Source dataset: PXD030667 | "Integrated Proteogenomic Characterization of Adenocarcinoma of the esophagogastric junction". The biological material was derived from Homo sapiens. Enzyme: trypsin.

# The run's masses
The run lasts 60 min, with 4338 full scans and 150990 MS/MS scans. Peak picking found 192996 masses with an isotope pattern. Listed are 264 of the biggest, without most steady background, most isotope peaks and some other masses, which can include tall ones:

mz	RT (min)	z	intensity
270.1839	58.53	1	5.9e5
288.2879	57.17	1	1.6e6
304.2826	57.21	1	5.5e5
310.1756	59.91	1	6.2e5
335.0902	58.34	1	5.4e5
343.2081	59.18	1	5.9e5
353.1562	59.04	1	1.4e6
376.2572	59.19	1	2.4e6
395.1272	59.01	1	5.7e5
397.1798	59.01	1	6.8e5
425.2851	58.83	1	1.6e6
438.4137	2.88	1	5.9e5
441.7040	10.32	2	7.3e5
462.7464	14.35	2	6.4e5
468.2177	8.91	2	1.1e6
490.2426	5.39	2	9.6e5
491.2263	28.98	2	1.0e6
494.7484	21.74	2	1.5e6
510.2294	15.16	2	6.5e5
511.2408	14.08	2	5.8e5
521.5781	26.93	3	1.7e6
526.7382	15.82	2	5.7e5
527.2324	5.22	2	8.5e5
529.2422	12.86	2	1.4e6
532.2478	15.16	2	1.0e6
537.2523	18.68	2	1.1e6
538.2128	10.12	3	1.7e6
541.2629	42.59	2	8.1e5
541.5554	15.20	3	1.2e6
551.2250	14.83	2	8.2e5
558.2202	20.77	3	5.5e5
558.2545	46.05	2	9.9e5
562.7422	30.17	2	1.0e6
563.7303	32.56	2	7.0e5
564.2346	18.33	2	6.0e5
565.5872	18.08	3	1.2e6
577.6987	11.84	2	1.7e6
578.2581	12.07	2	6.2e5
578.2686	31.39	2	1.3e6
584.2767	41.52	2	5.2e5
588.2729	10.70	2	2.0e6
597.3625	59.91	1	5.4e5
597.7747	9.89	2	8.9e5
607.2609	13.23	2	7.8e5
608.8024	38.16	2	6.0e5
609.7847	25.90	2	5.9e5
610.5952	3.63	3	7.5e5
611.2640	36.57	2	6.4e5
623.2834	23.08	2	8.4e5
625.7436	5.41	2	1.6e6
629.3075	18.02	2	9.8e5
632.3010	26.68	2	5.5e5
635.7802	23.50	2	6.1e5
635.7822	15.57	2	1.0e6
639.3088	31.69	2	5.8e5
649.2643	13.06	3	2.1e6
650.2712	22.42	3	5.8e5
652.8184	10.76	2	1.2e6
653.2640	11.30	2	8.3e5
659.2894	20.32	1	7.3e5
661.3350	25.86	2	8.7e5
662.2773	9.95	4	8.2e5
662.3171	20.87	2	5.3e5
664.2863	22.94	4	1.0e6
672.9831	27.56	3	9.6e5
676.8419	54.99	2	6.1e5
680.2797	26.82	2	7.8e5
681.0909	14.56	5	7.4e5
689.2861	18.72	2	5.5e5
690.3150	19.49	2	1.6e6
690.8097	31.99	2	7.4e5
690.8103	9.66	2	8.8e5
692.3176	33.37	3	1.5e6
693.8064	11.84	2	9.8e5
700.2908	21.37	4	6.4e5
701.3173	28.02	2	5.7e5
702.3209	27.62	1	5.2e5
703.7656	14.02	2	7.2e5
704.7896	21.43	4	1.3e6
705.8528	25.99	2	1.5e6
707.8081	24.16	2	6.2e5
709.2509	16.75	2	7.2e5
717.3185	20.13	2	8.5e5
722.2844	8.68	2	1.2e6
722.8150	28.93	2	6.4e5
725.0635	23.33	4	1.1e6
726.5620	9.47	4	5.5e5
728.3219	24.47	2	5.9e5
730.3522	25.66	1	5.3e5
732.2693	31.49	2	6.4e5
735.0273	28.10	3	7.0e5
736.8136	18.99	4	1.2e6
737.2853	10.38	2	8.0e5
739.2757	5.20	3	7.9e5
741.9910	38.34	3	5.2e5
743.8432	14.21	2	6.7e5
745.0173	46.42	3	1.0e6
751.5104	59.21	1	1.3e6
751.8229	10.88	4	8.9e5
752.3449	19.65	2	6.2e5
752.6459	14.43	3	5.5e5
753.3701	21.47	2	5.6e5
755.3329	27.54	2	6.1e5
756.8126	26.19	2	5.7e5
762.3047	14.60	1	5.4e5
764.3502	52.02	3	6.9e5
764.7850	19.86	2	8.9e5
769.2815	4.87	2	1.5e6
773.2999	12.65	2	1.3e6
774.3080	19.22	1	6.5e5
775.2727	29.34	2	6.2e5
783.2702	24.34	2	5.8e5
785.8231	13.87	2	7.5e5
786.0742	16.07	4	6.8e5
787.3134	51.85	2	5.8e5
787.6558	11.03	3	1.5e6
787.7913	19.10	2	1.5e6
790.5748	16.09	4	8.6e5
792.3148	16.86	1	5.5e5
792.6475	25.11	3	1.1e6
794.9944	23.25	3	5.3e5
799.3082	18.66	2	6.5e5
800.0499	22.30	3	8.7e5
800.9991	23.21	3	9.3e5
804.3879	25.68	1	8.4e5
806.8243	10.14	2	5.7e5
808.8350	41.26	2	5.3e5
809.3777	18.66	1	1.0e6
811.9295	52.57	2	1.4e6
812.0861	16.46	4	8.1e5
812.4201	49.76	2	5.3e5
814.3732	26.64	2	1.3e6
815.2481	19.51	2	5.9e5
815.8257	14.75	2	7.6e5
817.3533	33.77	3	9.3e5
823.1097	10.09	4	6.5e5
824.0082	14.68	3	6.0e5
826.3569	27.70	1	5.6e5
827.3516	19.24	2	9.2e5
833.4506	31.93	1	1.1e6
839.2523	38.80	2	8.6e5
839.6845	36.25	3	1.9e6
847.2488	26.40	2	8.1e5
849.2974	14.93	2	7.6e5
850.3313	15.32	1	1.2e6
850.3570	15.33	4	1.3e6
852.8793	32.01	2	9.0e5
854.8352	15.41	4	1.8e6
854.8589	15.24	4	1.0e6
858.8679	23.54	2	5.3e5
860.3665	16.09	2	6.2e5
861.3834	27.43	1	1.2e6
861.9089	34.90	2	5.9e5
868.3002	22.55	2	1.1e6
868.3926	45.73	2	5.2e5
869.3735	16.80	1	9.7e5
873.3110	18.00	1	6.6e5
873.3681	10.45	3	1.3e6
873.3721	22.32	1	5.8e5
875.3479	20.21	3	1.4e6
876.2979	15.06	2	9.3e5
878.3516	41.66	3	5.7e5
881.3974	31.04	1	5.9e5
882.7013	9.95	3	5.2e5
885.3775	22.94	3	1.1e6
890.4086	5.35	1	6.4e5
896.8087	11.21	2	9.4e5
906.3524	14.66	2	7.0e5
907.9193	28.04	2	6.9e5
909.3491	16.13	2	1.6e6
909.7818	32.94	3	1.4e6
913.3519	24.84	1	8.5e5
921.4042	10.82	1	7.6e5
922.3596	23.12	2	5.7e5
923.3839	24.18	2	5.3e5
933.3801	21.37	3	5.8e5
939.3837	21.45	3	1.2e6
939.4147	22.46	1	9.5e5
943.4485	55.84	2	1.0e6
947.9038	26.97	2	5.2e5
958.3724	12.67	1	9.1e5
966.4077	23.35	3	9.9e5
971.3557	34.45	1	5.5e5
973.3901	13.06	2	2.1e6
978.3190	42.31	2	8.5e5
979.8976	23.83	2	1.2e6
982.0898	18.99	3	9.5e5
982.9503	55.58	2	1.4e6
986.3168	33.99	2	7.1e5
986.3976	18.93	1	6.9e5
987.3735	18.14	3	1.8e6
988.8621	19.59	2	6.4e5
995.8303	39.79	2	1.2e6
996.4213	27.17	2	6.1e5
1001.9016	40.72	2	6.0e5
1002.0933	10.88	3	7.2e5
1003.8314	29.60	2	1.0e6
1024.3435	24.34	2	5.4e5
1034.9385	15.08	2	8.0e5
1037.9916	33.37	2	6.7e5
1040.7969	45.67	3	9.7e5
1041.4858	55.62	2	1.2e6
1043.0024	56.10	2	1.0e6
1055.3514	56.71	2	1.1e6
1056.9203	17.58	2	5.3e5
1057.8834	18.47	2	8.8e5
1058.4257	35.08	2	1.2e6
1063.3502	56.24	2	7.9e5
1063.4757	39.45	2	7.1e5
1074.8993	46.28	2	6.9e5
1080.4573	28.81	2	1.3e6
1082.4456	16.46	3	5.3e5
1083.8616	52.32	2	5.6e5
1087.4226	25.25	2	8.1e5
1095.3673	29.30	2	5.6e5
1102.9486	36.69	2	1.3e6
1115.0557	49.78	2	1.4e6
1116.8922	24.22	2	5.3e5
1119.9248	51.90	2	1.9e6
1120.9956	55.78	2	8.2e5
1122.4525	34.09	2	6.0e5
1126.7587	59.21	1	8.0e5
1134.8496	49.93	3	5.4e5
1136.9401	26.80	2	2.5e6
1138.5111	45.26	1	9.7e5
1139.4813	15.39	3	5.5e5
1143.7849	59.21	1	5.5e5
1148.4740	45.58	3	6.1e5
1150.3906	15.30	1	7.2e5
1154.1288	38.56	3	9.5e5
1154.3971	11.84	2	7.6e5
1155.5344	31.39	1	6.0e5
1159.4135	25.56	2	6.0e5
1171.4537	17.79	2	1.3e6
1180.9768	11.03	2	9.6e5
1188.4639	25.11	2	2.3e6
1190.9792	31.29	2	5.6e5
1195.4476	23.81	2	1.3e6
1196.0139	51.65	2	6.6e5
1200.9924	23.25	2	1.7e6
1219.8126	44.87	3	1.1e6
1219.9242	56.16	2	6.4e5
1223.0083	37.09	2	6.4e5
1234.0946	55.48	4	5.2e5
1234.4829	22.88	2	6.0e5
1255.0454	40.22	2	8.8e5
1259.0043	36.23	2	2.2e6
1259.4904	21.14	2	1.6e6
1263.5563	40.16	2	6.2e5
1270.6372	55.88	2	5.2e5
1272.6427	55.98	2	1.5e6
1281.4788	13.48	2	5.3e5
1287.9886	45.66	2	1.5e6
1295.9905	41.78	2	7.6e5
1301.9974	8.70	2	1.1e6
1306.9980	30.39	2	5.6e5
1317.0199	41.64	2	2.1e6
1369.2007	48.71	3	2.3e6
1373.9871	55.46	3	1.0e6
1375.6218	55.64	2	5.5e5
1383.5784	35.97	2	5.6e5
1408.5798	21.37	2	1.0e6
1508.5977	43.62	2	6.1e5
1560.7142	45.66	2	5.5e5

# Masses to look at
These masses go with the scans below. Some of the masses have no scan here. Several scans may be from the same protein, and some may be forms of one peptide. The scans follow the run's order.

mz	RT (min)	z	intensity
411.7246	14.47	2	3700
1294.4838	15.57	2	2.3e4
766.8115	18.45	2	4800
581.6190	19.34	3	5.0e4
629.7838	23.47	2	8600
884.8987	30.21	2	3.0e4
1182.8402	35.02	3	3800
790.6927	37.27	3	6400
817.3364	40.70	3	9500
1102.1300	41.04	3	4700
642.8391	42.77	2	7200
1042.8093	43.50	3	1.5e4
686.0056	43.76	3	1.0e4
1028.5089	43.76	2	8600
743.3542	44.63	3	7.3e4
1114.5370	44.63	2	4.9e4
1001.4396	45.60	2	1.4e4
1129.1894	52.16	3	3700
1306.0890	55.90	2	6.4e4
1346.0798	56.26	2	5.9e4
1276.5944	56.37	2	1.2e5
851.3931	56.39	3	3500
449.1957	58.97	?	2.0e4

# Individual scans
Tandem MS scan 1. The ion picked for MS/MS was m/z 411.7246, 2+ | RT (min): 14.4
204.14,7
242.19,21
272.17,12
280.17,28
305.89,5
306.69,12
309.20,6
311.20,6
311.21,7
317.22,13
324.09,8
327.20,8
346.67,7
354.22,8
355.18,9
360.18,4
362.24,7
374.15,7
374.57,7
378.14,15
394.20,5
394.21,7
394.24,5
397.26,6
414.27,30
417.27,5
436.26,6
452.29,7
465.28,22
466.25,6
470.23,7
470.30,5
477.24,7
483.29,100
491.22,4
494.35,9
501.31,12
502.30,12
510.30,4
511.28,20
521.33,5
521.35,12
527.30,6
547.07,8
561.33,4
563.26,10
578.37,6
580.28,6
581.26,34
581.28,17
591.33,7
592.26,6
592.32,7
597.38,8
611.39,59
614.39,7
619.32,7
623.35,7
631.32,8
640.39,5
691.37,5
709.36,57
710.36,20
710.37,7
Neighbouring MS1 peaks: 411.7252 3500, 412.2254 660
Peaks accounted for:
y2 +GK 204.14
y3 +L 317.22
y4 +P 414.27
y5 +S(ph) 581.26
y6 +K 709.36
y6^2 355.18
b2 +LK 242.19
b5 +S(ph)PL 619.32
y5-H3PO4 483.29
y5-H2O 563.26
y6-H3PO4 611.39
y6-NH3^2 346.67
b3-H3PO4 311.21
b5-H3PO4 521.35
S(ph)PL internal 378.14
Likeliest peptide: LKS(ph)PLGK
Confidence: firm
Alternative assignments: n/a
Protein: SH3 and multiple ankyrin repeat domains protein 3 (SHANK3, Q9BYB0)

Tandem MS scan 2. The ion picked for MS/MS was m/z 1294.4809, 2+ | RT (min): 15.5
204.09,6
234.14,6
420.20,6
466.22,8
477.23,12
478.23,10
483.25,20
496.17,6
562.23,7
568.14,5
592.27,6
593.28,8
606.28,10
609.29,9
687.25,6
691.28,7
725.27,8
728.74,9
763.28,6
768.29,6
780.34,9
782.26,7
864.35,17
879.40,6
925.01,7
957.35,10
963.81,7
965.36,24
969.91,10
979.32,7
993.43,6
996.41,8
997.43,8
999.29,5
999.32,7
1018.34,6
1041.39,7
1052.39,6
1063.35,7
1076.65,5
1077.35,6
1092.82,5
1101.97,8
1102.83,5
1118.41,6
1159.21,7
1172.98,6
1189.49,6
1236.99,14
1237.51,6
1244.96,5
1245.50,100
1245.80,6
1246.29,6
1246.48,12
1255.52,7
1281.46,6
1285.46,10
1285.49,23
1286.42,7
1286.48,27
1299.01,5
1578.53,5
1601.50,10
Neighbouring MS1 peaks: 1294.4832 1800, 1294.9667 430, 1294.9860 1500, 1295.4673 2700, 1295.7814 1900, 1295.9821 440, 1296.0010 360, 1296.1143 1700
Peaks accounted for: nothing assigned
Likeliest peptide: no peptide assigned

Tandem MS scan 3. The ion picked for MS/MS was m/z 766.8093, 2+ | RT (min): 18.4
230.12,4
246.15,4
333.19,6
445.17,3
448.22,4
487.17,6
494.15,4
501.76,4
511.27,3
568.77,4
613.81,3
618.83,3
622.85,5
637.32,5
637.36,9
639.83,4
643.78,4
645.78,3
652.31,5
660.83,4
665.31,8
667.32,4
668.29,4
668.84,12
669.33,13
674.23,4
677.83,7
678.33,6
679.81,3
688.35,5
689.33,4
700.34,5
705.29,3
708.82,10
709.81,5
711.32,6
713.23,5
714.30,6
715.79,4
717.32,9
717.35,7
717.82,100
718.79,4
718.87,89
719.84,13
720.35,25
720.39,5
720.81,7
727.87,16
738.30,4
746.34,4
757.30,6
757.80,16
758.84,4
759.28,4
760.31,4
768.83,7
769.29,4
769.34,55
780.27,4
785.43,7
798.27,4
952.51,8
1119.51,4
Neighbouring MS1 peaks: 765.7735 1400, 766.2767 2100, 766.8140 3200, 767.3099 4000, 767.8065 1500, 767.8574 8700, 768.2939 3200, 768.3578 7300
Peaks accounted for:
y2 +AR 246.15
y3 +S 333.19
y4 +D 448.22
y13^2 738.30
b7 637.36
y7-H3PO4 798.27
y10-H3PO4^2 568.77
p-H3PO4^2 717.82
p-H2O^2 757.80
Likeliest peptide: GGPSPLKS(ph)NS(ph)DSAR
Confidence: fair
Alternative assignments: n/a
Protein: Adhesion G-protein coupled receptor G1 (ADGRG1, Q9Y653), if the peptide is right

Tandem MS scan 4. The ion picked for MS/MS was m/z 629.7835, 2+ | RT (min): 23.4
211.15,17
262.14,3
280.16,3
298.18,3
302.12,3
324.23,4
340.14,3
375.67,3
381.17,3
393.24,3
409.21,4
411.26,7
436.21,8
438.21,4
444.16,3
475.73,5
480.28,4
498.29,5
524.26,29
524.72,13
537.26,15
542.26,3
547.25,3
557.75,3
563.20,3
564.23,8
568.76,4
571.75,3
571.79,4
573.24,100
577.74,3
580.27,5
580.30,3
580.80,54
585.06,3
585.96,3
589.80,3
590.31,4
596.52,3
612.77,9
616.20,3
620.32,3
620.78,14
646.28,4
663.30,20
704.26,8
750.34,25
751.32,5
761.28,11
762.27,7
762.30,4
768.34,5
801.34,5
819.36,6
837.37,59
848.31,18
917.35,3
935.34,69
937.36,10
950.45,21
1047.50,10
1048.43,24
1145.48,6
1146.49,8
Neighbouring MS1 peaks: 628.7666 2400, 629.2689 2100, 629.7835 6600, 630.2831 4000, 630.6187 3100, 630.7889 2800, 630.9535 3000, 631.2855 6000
Peaks accounted for:
y4 436.21
y5 +T 537.26
y6 +S(ph) 704.26
y7 +G 761.28
y8 +S 848.31
y9 +S 935.34
y10 +I 1048.43
y10^2 524.72
y11 +P 1145.48
y11^2 573.24
b2 +LP 211.15
b3 +I 324.23
b4 +S 411.26
b5 +S 498.29
y7-H3PO4 663.30
y8-H3PO4 750.34
y8-H3PO4^2 375.67
y9-H3PO4 837.37
y10-H3PO4 950.45
y10-H3PO4^2 475.73
y11-H3PO4 1047.50
y11-H3PO4^2 524.26
y11-H2O^2 564.23
b4-H2O 393.24
b5-H2O 480.28
p-H3PO4^2 580.80
p-H2O^2 620.78
y11 isotope 1146.49
Likeliest peptide: LPISSGS(ph)TSSSR
Confidence: firm
Alternative assignments: n/a
Protein: Adhesion G-protein coupled receptor G1 (ADGRG1, Q9Y653)

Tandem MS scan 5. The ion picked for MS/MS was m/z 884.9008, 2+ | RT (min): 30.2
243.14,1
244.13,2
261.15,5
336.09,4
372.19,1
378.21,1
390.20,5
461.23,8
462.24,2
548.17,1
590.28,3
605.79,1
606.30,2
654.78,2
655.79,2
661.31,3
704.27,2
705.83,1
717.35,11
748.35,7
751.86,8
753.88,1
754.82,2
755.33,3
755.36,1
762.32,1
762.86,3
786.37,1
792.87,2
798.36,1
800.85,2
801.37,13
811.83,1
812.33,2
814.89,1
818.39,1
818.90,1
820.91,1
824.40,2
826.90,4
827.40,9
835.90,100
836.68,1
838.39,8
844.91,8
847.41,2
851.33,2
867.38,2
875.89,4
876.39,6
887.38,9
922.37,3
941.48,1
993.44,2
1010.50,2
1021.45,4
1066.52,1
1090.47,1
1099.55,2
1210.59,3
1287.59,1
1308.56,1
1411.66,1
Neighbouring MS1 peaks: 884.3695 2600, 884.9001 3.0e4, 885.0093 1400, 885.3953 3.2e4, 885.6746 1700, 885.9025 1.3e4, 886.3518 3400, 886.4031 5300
Peaks accounted for:
y2 +NK 261.15
y3 +E 390.20
y4 +A 461.23
y5 +E 590.28
y6 +A 661.31
y7 +S 748.35
y8 +V 847.41
y13^2 717.35
y14^2 +S(ph) 800.85
b3 +PAS(ph) 336.09
b5 +PD 548.17
b6 +R 704.27
b7 +F 851.33
b8 +A 922.37
b9 +V 1021.45
b12 +SAE 1308.56
b12^2 654.78
b14^2 +AE 754.82
b15^2 +N 811.83
y2-H2O 243.14
y2-NH3 244.13
y14-H3PO4^2 751.86
b6-H3PO4 606.30
b8-H3PO4 824.40
b9-H3PO4^2 462.24
b10-H3PO4 1010.50
b10-H2O 1090.47
b12-H3PO4 1210.59
b12-H3PO4^2 605.79
b14-H3PO4^2 705.83
b15-H3PO4^2 762.86
p-H3PO4^2 835.90
p-H2O^2 875.89
p-NH3^2 876.39
b15^2 isotope 812.33
Likeliest peptide: PAS(ph)PDRFAVSAEAENK
Confidence: firm
Alternative assignments: n/a
Protein: Protein KHNYN (KHNYN, O15037)

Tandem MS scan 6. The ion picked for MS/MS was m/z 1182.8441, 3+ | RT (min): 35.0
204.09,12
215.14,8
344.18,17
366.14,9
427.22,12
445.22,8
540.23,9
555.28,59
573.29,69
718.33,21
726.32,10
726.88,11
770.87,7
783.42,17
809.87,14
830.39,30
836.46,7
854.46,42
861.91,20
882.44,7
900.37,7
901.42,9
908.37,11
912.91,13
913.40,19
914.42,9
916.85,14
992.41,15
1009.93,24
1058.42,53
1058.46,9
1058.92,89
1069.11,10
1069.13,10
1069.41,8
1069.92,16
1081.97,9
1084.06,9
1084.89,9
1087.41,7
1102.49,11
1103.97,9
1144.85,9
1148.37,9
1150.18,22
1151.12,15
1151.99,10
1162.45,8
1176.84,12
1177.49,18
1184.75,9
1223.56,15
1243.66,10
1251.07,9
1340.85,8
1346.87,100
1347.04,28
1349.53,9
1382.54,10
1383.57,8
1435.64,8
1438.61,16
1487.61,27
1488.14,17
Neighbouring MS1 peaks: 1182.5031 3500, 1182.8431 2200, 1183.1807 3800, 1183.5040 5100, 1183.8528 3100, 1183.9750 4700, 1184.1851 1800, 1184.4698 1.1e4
Peaks accounted for:
y15^2 809.87
y24^2 1347.04
y25^2 +A 1382.54
y27^2 +PL 1487.61
b2 +TL 215.14
b3 +E 344.18
b4 +T 445.22
b5 +Q 573.29
b7 +PL 783.42
b8 +A 854.46
y21-H2O^2 1151.99
y27-H3PO4^2 1438.61
b4-H2O 427.22
b5-H2O 555.28
b8-H2O 836.46
p-H3PO4^3 1150.18
p-H2O^3 1176.84
Likeliest peptide: TLETQPLAPDC(cam)C(cam)PSDQDPAPAHPSPHAS(ph)PMNK
Confidence: speculative
Alternative assignments: TLETQPLAPDC(cam)C(cam)PSDQDPAPAHPS(ph)PHASPMNK - speculative
The doubt is over which residue is modified.
Protein: Telomerase Cajal body protein 1 (WRAP53, Q9BUR4), if the peptide is right

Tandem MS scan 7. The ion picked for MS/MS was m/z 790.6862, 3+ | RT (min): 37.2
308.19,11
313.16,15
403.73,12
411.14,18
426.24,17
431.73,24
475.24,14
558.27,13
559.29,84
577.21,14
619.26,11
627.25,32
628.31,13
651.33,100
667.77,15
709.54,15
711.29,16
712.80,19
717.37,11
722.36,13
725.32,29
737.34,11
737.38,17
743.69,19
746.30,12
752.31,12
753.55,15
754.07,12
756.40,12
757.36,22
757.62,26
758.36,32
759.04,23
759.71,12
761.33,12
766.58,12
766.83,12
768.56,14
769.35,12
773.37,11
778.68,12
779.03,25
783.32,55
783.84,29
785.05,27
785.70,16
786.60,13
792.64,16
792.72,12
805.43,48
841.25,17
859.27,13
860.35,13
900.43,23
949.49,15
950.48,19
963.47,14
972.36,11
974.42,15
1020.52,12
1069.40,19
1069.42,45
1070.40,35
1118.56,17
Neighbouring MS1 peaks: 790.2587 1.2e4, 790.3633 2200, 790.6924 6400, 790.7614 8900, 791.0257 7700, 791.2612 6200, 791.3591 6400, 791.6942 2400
Peaks accounted for:
y4 426.24
y9 805.43
y10^2 +G 431.73
y11 +S 949.49
y11^2 475.24
y12 +A 1020.52
y13^2 +P 559.29
y15^2 +PS 651.33
y17^2 +PL 756.40
b3 +SRS(ph) 411.14
b7 859.27
b9 +PL 1069.42
b11^2 +PS 627.25
b13^2 +PA 711.29
b15^2 +SG 783.32
b17^2 +PG 860.35
b3-H3PO4 313.16
b5-H3PO4 577.21
b7-H2O 841.25
b14-NH3^2 746.30
Likeliest peptide: SRS(ph)PS(ph)PSPLPSPASGPGPGAPGPR
Confidence: fair
Alternative assignments: S(ph)RSPS(ph)PSPLPSPASGPGPGAPGPR - speculative
The doubt is over which residue is modified.
Protein: SH3 and multiple ankyrin repeat domains protein 3 (SHANK3, Q9BYB0), if the peptide is right

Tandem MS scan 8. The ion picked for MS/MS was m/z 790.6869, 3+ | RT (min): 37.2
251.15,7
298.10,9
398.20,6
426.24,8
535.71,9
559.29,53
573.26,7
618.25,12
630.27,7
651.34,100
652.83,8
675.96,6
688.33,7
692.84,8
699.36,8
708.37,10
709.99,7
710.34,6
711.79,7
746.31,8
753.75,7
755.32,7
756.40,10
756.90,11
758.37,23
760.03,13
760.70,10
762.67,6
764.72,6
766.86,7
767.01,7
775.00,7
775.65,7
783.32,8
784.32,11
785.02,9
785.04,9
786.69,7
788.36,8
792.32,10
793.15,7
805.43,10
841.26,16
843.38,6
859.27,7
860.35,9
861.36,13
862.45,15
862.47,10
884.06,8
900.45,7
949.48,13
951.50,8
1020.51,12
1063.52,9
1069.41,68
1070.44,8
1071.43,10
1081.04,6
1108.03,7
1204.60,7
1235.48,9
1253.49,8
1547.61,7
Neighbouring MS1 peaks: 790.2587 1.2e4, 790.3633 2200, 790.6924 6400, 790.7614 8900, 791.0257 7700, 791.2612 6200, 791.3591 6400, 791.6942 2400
Peaks accounted for:
y4 426.24
y8 708.37
y9 +P 805.43
y10 +G 862.45
y11 +S 949.48
y12 +A 1020.51
y13^2 +P 559.29
y14 +S 1204.60
y15^2 +P 651.34
y17^2 +PL 756.40
b7 859.27
b9 +PL 1069.41
b11 +PS 1253.49
b15^2 783.32
b17^2 +PG 860.35
y16-NH3^2 699.36
b7-H2O 841.26
b11-H2O 1235.48
b11-H2O^2 618.25
b14-NH3^2 746.31
b15-H2O 1547.61
p-NH3^3 785.02
y17^2 isotope 756.90
Likeliest peptide: SRS(ph)PS(ph)PSPLPSPASGPGPGAPGPR
Confidence: tentative
Alternative assignments: SRSPS(ph)PS(ph)PLPSPASGPGPGAPGPR - speculative; S(ph)RSPS(ph)PSPLPSPASGPGPGAPGPR - speculative; SRS(ph)PSPS(ph)PLPSPASGPGPGAPGPR - speculative
The doubt is over which residue is modified.
Protein: SH3 and multiple ankyrin repeat domains protein 3 (SHANK3, Q9BYB0), if the peptide is right

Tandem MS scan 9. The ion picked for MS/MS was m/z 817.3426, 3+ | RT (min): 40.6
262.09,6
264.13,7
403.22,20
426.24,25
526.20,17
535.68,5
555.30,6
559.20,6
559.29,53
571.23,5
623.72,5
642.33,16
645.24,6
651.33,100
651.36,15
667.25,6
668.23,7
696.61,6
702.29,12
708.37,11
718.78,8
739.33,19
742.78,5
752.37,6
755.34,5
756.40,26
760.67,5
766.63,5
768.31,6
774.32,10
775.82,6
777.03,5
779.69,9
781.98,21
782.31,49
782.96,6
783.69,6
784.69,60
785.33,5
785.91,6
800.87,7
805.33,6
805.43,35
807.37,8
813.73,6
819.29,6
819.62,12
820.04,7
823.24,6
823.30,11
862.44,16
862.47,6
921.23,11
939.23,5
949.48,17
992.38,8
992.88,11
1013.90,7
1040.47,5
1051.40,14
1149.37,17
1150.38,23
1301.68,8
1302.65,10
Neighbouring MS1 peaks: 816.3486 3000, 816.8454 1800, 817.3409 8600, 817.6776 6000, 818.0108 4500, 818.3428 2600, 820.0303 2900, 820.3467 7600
Peaks accounted for:
y4 426.24
y7 +PGA 651.36
y8 +G 708.37
y9 +P 805.43
y9^2 403.22
y10 +G 862.44
y11 +S 949.48
y13^2 +PA 559.29
y15^2 +PS 651.33
y17^2 +PL 756.40
b7 939.23
b9 +PL 1149.37
b10^2 +P 623.72
b15^2 823.30
y15-H2O^2 642.33
b7-H2O 921.23
b9-H3PO4 1051.40
b9-H3PO4^2 526.20
b13-H3PO4^2 702.29
b15-H3PO4^2 774.32
p-H3PO4^3 784.69
b9 isotope 1150.38
Likeliest peptide: SRS(ph)PS(ph)PS(ph)PLPSPASGPGPGAPGPR
Confidence: tentative
Alternative assignments: S(ph)RS(ph)PS(ph)PSPLPSPASGPGPGAPGPR - speculative; S(ph)RSPS(ph)PS(ph)PLPSPASGPGPGAPGPR - speculative; S(ph)RS(ph)PSPS(ph)PLPSPASGPGPGAPGPR - speculative
The doubt is over which residue is modified.
Protein: SH3 and multiple ankyrin repeat domains protein 3 (SHANK3, Q9BYB0)

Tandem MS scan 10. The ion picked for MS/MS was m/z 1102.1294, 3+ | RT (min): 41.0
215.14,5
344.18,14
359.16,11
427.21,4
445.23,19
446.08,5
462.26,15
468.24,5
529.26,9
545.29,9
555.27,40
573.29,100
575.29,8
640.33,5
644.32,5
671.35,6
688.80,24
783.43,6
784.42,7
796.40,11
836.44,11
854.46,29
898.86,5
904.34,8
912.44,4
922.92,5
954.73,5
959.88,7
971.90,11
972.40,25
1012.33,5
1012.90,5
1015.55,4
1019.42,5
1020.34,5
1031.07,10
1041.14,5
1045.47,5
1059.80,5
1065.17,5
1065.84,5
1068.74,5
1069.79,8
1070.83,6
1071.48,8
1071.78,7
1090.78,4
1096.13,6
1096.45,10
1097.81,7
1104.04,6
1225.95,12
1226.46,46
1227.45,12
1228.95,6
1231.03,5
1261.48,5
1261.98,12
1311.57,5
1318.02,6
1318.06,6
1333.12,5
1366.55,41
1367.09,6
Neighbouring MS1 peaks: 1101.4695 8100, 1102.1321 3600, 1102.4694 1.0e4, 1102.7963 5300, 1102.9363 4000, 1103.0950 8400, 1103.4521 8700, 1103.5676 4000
Peaks accounted for:
y13^2 688.80
y18^2 959.88
y22^2 1225.95
y23^2 +A 1261.48
y24^2 +L 1318.02
y25^2 +P 1366.55
b2 +TL 215.14
b3 +E 344.18
b4 +T 445.23
b5 +Q 573.29
b7 +PL 783.43
b8 +A 854.46
b4-H2O 427.21
b5-H2O 555.27
b8-H2O 836.44
a5 545.29
p-H2O^3 1096.13
p-NH3^3 1096.45
y23^2 isotope 1261.98
Likeliest peptide: TLETQPLAPDC(cam)C(cam)PSDQDPAPAHPS(ph)PHASPM
Confidence: fair
Alternative assignments: TLETQPLAPDC(cam)C(cam)PSDQDPAPAHPSPHAS(ph)PM - speculative
The doubt is over which residue is modified.
Protein: Telomerase Cajal body protein 1 (WRAP53, Q9BUR4)

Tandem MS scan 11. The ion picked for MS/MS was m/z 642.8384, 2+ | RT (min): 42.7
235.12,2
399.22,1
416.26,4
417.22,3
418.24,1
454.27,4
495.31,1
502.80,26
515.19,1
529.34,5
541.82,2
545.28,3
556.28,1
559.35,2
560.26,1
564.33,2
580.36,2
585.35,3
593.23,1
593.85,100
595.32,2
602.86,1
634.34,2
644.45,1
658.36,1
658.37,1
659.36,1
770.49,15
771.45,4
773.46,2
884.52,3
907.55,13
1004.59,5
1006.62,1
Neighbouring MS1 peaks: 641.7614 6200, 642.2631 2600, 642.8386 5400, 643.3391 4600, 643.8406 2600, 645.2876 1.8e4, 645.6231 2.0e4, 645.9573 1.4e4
Peaks accounted for:
y3 +LQR 416.26
y4 +L 529.34
y6 +QL 770.49
y7 +H 907.55
y7^2 454.27
y8 +P 1004.59
y8^2 502.80
y9^2 +L 559.35
b4 515.19
b4-H3PO4 417.22
b5-H3PO4 545.28
b6-H3PO4 658.37
b7-H3PO4 771.45
b8-H3PO4 884.52
p-H3PO4^2 593.85
p-NH3^2 634.34
Likeliest peptide: S(ph)LPHQLLLQR
Confidence: firm
Alternative assignments: n/a
Protein: SH3 and multiple ankyrin repeat domains protein 3 (SHANK3, Q9BYB0)

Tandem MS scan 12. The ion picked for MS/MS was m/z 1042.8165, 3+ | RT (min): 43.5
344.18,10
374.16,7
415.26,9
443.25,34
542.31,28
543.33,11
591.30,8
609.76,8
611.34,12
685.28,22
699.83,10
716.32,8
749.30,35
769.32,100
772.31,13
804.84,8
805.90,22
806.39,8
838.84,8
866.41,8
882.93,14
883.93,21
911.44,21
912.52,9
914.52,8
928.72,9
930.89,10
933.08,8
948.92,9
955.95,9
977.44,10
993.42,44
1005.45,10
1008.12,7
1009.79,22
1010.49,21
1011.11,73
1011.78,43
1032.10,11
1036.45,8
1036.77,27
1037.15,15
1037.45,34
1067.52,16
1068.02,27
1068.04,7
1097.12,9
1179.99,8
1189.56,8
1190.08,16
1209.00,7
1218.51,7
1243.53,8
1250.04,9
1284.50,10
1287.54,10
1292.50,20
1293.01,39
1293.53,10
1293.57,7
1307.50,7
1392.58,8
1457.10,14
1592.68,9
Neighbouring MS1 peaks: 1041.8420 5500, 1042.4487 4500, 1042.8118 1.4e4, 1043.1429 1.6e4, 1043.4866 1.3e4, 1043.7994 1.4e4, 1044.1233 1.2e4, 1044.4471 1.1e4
Peaks accounted for:
y10 912.52
y18^2 805.90
y20^2 +PG 882.93
y21^2 +G 911.44
y25^2 1067.52
y27^2 +PF 1189.56
b7 749.30
b9 +PF 993.42
b12 +PGA 1218.51
b12^2 609.76
y24-NH3^2 1010.49
b13-H2O 1287.54
p-NH3^3 1037.15
y25^2 isotope 1068.02
Likeliest peptide: RAES(ph)PGAPFPGASGPGPGPGAGM(ox)DGPGASAVVVR
Confidence: tentative
Alternative assignments: n/a
Protein: SH3 and multiple ankyrin repeat domains protein 3 (SHANK3, Q9BYB0), if the peptide is right

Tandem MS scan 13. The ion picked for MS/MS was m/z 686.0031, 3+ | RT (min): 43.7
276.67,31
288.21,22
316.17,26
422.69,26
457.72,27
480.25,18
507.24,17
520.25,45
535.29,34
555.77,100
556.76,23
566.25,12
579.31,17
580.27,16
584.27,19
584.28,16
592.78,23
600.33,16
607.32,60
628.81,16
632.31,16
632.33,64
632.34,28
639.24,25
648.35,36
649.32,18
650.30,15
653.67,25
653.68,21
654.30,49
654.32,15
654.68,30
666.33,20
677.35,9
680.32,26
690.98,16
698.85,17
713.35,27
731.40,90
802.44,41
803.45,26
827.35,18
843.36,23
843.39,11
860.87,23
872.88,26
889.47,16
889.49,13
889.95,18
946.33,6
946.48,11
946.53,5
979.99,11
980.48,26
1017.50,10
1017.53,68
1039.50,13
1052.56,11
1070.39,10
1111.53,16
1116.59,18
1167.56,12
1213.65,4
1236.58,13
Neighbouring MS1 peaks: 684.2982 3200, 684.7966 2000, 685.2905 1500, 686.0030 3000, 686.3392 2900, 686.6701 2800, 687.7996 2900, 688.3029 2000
Peaks accounted for:
y2 +LR 288.21
y5 +SQE 632.34
y6 +V 731.40
y7 +A 802.44
y8 +S 889.47
y9 +G 946.48
y10 +A 1017.53
y11 +V 1116.59
y12 +P 1213.65
y12^2 607.32
y18^2 979.99
b7 843.39
b9 +PV 1039.50
b9^2 520.25
b10^2 +A 555.77
b11 +G 1167.56
b11^2 584.28
b11-H3PO4^2 535.29
b12-H2O 1236.58
b13-H2O^2 654.32
PDPVA internal 480.25
Likeliest peptide: PPRLS(ph)PDPVAGSAVSQELR
Confidence: firm
Alternative assignments: n/a
Protein: Telomerase Cajal body protein 1 (WRAP53, Q9BUR4)

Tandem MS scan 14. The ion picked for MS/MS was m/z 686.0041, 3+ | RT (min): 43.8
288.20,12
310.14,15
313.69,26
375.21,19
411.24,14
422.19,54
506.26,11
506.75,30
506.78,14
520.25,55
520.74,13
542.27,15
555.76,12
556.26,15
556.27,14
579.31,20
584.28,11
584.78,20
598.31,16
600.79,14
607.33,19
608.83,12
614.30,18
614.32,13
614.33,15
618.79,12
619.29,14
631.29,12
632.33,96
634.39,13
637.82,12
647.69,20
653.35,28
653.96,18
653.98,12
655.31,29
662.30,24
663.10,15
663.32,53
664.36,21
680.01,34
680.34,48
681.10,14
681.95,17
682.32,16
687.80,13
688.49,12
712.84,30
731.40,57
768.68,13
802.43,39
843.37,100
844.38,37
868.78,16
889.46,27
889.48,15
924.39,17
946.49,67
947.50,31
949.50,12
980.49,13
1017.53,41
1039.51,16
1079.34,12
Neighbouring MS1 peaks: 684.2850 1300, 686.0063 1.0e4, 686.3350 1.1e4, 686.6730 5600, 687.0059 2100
The same precursor as scan 13 and at about the same time. Recurring here: scan 13's y2, y5, y6, y7, y8, y9, y10 and y12^2.
Peaks accounted for:
y2 +LR 288.20
y5 +SQE 632.33
y6 +V 731.40
y7 +A 802.43
y8 +S 889.48
y9 +G 946.49
y10 +A 1017.53
y12^2 +PV 607.33
b5 631.29
b7 +PD 843.37
b7^2 422.19
b9 +PV 1039.51
b9^2 520.25
b10^2 +A 555.76
b11^2 +G 584.28
b13^2 +SA 663.32
b14^2 +V 712.84
y5-H2O 614.33
y12-H2O^2 598.31
b10-H3PO4^2 506.78
b12-H2O^2 618.79
b12-NH3^2 619.29
p-H3PO4^3 653.35
p-H2O^3 680.01
p-NH3^3 680.34
PDP internal 310.14
b10^2 isotope 556.27
Likeliest peptide: PPRLS(ph)PDPVAGSAVSQELR
Confidence: good
Alternative assignments: n/a
Protein: Telomerase Cajal body protein 1 (WRAP53, Q9BUR4)

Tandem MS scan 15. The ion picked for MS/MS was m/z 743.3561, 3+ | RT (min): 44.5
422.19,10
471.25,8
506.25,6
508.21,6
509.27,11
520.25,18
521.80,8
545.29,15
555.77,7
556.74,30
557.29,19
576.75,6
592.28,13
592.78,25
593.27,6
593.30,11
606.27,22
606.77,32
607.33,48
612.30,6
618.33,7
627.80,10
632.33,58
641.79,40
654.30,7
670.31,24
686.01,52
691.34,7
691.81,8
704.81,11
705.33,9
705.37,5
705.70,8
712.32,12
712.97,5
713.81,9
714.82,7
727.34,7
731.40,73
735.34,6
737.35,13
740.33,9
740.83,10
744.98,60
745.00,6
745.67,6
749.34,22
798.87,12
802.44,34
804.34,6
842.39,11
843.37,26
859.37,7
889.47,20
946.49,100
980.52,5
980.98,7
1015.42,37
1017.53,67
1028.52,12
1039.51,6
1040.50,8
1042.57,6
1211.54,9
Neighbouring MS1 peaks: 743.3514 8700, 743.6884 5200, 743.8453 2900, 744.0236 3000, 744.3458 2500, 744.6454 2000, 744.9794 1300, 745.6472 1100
Against scan 14, the neutral mass is about 172.06 Da heavier. The peaks in common include that scan's y5, y6, y7, y8, y9, y10 and y12^2. Shifted by that mass, divided by the ion's charge: that scan's b7 to 1015.42 (b9 here), b7^2 to 508.21 (b9^2 here), b9 to 1211.54 (b11 here), b9^2 to 606.27 (b11^2 here), b10^2 to 641.79 (b12^2 here).
Peaks accounted for:
y4 545.29
y5 +S 632.33
y6 +V 731.40
y7 +A 802.44
y8 +S 889.47
y9 +G 946.49
y10 +A 1017.53
y10^2 509.27
y12^2 +PV 607.33
y19^2 1028.52
y19^3 686.01
b9 1015.42
b9^2 508.21
b10^2 +P 556.74
b11 +V 1211.54
b11^2 606.27
b12^2 +A 641.79
b13^2 +G 670.31
b14^2 +S 713.81
b15^2 +A 749.34
b16^2 +V 798.87
b17^2 +S 842.39
b6-H2O 618.33
b7-H3PO4 705.37
b11-H3PO4^2 557.29
b14-H2O^2 704.81
b15-H2O^2 740.33
b15-NH3^2 740.83
p-H2O^3 737.35
b11^2 isotope 606.77
Likeliest peptide: GDPPRLS(ph)PDPVAGSAVSQELR
Confidence: firm
Alternative assignments: n/a
Protein: Telomerase Cajal body protein 1 (WRAP53, Q9BUR4)

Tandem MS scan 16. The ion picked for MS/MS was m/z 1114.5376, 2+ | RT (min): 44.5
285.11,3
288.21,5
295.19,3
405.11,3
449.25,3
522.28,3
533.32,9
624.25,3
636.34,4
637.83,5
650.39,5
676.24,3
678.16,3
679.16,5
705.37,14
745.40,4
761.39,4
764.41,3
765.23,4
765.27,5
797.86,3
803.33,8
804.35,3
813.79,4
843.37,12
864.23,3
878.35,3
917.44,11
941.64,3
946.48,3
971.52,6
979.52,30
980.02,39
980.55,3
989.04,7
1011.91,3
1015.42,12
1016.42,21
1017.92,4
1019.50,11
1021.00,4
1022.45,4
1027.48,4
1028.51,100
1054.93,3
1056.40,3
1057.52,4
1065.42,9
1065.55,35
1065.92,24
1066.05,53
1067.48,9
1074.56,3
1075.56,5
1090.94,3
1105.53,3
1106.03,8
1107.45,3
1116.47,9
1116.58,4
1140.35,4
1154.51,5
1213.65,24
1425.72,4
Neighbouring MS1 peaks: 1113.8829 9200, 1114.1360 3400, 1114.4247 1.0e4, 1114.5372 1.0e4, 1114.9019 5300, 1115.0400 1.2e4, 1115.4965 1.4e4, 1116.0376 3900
Same neutral mass as scan 15, at another charge and at about the same time. Shared peaks include that scan's b9, y9 and y19^2.
Peaks accounted for:
y2 +LR 288.21
y9 946.48
y11 +VA 1116.58
y12 +P 1213.65
y14 +PD 1425.72
y19^2 1028.51
b6 636.34
b7 +S(ph) 803.33
b9 +PD 1015.42
b20^2 1027.48
y19-H3PO4^2 979.52
y19-H2O^2 1019.50
b7-H3PO4 705.37
b9-H3PO4 917.44
p-H3PO4^2 1065.55
p-H2O^2 1105.53
p-NH3^2 1106.03
y19-H3PO4^2 isotope 980.02
p-H3PO4^2 isotope 1066.05
Likeliest peptide: GDPPRLS(ph)PDPVAGSAVSQELR
Confidence: good
Alternative assignments: n/a
Protein: Telomerase Cajal body protein 1 (WRAP53, Q9BUR4)

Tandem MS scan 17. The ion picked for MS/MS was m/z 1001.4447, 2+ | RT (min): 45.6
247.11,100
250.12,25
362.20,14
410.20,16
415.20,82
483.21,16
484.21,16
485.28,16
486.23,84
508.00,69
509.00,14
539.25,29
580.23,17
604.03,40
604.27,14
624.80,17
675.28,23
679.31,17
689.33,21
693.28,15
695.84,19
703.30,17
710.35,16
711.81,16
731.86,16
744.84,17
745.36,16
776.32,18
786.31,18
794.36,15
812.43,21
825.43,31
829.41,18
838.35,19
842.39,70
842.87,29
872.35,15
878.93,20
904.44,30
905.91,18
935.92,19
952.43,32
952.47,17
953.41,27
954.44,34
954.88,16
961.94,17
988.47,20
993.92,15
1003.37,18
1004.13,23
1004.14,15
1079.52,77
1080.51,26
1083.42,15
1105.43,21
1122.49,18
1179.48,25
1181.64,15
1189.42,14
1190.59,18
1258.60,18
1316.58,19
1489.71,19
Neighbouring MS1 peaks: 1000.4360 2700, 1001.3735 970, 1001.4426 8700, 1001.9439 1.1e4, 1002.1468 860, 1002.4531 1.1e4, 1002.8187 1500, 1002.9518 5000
Peaks accounted for:
y2 +PM 247.11
y4 +PA 415.20
y5 +A 486.23
y8 +PEL 825.43
y12 1316.58
b8 842.39
b15^2 794.36
b16^2 +P 842.87
y7-H2O 710.35
y18-H2O^2 935.92
b5-H2O 410.20
b6-H2O 539.25
b11-H3PO4 1079.52
b11-H2O^2 580.23
b13-H2O^2 693.28
b15-H3PO4 1489.71
b15-H3PO4^2 745.36
b17-H3PO4^2 829.41
p-H3PO4^2 952.47
PGT(ph)PEL internal 675.28
Likeliest peptide: LGGAEEERPGT(ph)PELAPAPM
Confidence: good
Alternative assignments: n/a
Protein: SH3 and multiple ankyrin repeat domains protein 3 (SHANK3, Q9BYB0)

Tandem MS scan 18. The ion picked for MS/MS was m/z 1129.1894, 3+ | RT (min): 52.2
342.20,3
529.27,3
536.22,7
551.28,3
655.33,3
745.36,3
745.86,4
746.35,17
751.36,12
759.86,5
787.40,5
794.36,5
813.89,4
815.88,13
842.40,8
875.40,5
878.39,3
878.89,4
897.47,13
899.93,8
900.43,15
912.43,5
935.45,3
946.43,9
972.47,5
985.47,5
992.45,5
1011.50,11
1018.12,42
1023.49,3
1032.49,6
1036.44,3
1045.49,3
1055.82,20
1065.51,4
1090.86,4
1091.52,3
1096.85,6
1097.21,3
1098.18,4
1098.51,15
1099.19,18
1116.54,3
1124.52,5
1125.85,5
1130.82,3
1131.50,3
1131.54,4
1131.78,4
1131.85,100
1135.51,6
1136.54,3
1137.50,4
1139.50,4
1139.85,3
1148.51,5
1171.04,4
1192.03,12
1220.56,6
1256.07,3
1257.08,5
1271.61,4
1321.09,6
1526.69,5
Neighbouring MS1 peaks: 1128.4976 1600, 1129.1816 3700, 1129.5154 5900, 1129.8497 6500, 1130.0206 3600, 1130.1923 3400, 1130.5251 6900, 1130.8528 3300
Peaks accounted for:
y4 536.22
y6 +PL 746.35
y7 +E 875.40
y8 +A 946.43
y9 +V 1045.49
y10 +A 1116.54
y15^2 815.88
y17^2 +PA 899.93
y18^2 +A 935.45
b8 842.40
b15^2 794.36
b17^2 +PA 878.39
b19^2 +PM 992.45
b22^2 +QSA 1135.51
b23^2 +A 1171.04
b24^2 +V 1220.56
b25^2 +A 1256.07
b15-H3PO4^2 745.36
b26-H3PO4^2 1271.61
b17^2 isotope 878.89
y17^2 isotope 900.43
Likeliest peptide: LGGAEEERPGT(ph)PELAPAPMQSAAVAEPLPS(ph)PR
Confidence: good
Alternative assignments: n/a
Protein: SH3 and multiple ankyrin repeat domains protein 3 (SHANK3, Q9BYB0)

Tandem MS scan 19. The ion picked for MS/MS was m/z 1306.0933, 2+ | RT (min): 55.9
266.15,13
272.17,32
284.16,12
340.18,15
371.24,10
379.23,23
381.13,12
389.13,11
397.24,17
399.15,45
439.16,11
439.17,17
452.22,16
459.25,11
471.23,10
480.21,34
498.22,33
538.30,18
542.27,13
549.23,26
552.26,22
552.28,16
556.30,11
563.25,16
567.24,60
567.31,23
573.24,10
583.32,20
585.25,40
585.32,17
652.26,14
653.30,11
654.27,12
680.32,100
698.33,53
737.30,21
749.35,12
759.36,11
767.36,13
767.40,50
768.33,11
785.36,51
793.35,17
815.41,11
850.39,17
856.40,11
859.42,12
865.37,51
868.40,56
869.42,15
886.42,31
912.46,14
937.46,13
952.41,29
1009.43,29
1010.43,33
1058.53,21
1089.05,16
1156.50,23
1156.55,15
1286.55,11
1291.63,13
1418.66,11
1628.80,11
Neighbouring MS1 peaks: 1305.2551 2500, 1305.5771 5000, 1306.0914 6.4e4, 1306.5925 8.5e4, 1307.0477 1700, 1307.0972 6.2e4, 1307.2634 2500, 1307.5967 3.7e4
Peaks accounted for:
y2 +PR 272.17
y3 +S(ph) 439.17
y4 +L 552.26
y6 +SE 768.33
y7 +P 865.37
y8 +S 952.41
y9 +G 1009.43
y10 +F 1156.50
b4 399.15
b5 +V 498.22
b6 +S 585.25
b7 +L 698.33
b8 +S 785.36
b9 +T 886.42
y5-H3PO4 583.32
y7-H3PO4 767.40
y10-H3PO4 1058.53
b4-H2O 381.13
b5-H2O 480.21
b6-H2O 567.24
b7-H2O 680.32
b8-H2O 767.36
b9-H2O 868.40
PVS-H2O internal 266.15
PVS internal 284.16
PLE internal 340.18
PVSL internal 397.24
PVSLST internal 585.32
y9 isotope 1010.43
Likeliest peptide: EGDPVSLSTPLETEFGSPSELS(ph)PR
Confidence: firm
Alternative assignments: n/a
Protein: Telomerase Cajal body protein 1 (WRAP53, Q9BUR4)

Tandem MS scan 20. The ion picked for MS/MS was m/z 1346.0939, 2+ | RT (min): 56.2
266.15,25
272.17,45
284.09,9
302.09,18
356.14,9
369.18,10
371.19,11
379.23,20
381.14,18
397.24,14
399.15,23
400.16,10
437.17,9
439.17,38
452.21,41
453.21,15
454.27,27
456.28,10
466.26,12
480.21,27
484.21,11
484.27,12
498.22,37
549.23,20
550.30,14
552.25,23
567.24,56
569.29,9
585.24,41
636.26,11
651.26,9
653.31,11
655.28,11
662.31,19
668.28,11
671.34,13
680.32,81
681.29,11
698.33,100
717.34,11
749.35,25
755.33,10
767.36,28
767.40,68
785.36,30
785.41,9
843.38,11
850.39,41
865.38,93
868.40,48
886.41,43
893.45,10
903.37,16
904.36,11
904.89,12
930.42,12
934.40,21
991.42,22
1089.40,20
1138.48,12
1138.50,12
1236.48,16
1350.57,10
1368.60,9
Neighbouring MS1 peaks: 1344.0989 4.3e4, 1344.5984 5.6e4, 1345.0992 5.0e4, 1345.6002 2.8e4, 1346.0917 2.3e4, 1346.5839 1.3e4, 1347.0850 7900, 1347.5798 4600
Against scan 19, this peptide measures about 80.00 Da heavier. Shared peaks include scan 19's b6, b7, b8, b9, y2, y3, y4 and y7. Shifted by that mass: that scan's y10 to 1236.48.
Peaks accounted for:
y2 +PR 272.17
y3 +S(ph) 439.17
y4 +L 552.25
y5 +E 681.29
y7 +PS 865.38
y9 +GS(ph) 1089.40
y10 +F 1236.48
y15^2 903.37
b3 +EGD 302.09
b4 +P 399.15
b5 +V 498.22
b6 +S 585.24
b7 +L 698.33
b8 +S 785.36
b9 +T 886.41
y4-H3PO4 454.27
y7-H3PO4 767.40
y8-H3PO4 934.40
y9-H3PO4 991.42
y10-H3PO4 1138.50
y12-H3PO4 1368.60
y16-H3PO4^2 904.89
b3-H2O 284.09
b4-H2O 381.14
b5-H2O 480.21
b6-H2O 567.24
b7-H2O 680.32
b8-H2O 767.36
b9-H2O 868.40
PVSLS internal 484.27
PLETEF internal 717.34
Likeliest peptide: EGDPVSLSTPLETEFGS(ph)PSELS(ph)PR
Confidence: good
Alternative assignments: n/a
Protein: Telomerase Cajal body protein 1 (WRAP53, Q9BUR4)

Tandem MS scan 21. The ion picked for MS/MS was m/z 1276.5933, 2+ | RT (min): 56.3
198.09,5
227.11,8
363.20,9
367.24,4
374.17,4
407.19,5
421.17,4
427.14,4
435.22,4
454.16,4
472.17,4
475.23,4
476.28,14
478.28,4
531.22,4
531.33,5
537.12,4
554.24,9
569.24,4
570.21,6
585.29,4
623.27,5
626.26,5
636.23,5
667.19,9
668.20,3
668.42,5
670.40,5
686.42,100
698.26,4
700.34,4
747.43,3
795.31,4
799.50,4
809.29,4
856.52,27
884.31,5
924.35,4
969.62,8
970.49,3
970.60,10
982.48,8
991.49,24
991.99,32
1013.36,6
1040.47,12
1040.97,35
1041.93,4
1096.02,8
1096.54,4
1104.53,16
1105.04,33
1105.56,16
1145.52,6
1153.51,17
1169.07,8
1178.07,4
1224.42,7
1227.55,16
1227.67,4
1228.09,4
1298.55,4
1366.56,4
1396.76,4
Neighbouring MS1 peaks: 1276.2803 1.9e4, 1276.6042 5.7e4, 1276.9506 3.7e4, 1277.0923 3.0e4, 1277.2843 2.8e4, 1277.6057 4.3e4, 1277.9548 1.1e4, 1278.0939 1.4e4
Peaks accounted for:
y3 +STR 363.20
y4 +L 476.28
y6 +PL 686.42
y7 +L 799.50
y8 +G 856.52
y9 +L 969.62
y11 +EE 1227.67
y19^2 1040.47
y21^2 +PE 1153.51
y6-H2O 668.42
y19-H3PO4^2 991.49
y21-H3PO4^2 1104.53
y22-H3PO4^2 1178.07
FPE internal 374.17
PTES(ph)GD internal 667.19
y19-H3PO4^2 isotope 991.99
y21-H3PO4^2 isotope 1105.04
Likeliest peptide: VFPEPTES(ph)GDEGEELGLPLLSTR
Confidence: fair
Alternative assignments: VFPEPT(ph)ESGDEGEELGLPLLSTR - speculative
The doubt is over which residue is modified.
Protein: Telomerase Cajal body protein 1 (WRAP53, Q9BUR4)

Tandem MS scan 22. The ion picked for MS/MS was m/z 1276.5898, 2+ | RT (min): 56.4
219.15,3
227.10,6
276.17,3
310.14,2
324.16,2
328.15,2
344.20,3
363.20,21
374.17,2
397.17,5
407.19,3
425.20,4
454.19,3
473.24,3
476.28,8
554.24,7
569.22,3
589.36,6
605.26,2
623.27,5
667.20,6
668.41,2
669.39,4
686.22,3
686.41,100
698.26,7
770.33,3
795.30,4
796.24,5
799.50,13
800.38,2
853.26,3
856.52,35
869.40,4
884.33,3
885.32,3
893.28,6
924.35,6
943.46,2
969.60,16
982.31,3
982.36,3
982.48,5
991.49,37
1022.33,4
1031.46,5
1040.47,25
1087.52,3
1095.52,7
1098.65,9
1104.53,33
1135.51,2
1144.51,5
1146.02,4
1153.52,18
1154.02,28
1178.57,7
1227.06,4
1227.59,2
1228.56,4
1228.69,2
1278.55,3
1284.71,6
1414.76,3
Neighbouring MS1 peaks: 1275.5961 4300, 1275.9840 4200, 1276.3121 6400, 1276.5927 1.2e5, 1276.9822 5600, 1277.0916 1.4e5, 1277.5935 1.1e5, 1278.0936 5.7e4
Peaks accounted for:
y2 +TR 276.17
y3 +S 363.20
y4 +L 476.28
y5 +L 589.36
y6 +P 686.41
y7 +L 799.50
y8 +G 856.52
y9 +L 969.60
y10 +E 1098.65
y12 +GE 1284.71
y19^2 1040.47
y21^2 +PE 1153.52
y22^2 +F 1227.06
b3 +VFP 344.20
b4 +E 473.24
b7 +PTE 800.38
y6-H2O 668.41
y6-NH3 669.39
y19-H3PO4^2 991.49
y19-H2O^2 1031.46
y21-H3PO4^2 1104.53
y21-H2O^2 1144.51
b8-H3PO4 869.40
a2 219.15
p-H3PO4^2 1227.59
PE internal 227.10
EPT-H2O internal 310.14
PEP internal 324.16
EPT internal 328.15
FPE internal 374.17
PEPT internal 425.20
PEPTE internal 554.24
PTES(ph)GD internal 667.20
y21^2 isotope 1154.02
Likeliest peptide: VFPEPTES(ph)GDEGEELGLPLLSTR
Confidence: good
Alternative assignments: n/a
Protein: Telomerase Cajal body protein 1 (WRAP53, Q9BUR4)

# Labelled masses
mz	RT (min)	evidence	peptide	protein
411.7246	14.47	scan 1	LKS(ph)PLGK	SHANK3
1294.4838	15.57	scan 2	not assigned	-
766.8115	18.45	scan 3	GGPSPLKS(ph)NS(ph)DSAR (uncertain)	ADGRG1, if the peptide is right
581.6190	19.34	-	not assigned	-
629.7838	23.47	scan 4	LPISSGS(ph)TSSSR	ADGRG1
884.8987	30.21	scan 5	PAS(ph)PDRFAVSAEAENK	KHNYN
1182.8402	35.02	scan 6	TLETQPLAPDC(cam)C(cam)PSDQDPAPAHPSPHAS(ph)PMNK (only a guess)	WRAP53, if the peptide is right
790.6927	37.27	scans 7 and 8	SRS(ph)PS(ph)PSPLPSPASGPGPGAPGPR (uncertain)	SHANK3, if the peptide is right
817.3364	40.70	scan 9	SRS(ph)PS(ph)PS(ph)PLPSPASGPGPGAPGPR (site uncertain)	SHANK3
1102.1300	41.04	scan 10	TLETQPLAPDC(cam)C(cam)PSDQDPAPAHPS(ph)PHASPM (site uncertain)	WRAP53
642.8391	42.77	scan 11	S(ph)LPHQLLLQR	SHANK3
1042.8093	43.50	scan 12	RAES(ph)PGAPFPGASGPGPGPGAGM(ox)DGPGASAVVVR (uncertain)	SHANK3, if the peptide is right
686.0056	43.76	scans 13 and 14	PPRLS(ph)PDPVAGSAVSQELR	WRAP53
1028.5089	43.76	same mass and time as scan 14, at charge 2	PPRLS(ph)PDPVAGSAVSQELR	WRAP53
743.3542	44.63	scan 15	GDPPRLS(ph)PDPVAGSAVSQELR	WRAP53
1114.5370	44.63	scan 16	GDPPRLS(ph)PDPVAGSAVSQELR	WRAP53
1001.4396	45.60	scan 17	LGGAEEERPGT(ph)PELAPAPM	SHANK3
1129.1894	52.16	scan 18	LGGAEEERPGT(ph)PELAPAPMQSAAVAEPLPS(ph)PR	SHANK3
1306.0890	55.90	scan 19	EGDPVSLSTPLETEFGSPSELS(ph)PR	WRAP53
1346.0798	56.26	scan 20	EGDPVSLSTPLETEFGS(ph)PSELS(ph)PR	WRAP53
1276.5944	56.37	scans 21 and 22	VFPEPTES(ph)GDEGEELGLPLLSTR	WRAP53
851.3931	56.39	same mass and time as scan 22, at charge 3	VFPEPTES(ph)GDEGEELGLPLLSTR	WRAP53
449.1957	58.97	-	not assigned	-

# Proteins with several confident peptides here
- Scans 1, 9, 11, 17 and 18: 5 peptides of SH3 and multiple ankyrin repeat domains protein 3 (SHANK3, Q9BYB0). These scans cover residues 470-479, 1299-1330, 1493-1499 and 1709-1732 of its 1806 residues. Scans 7, 8 and 12 may belong here too.
- Scans 10, 13, 14, 15, 16, 19, 20, 21 and 22: 5 peptides of Telomerase Cajal body protein 1 (WRAP53, Q9BUR4). These scans cover residues 3-32, 48-92 and 484-506 of its 548 residues. Scan 6 may belong here too.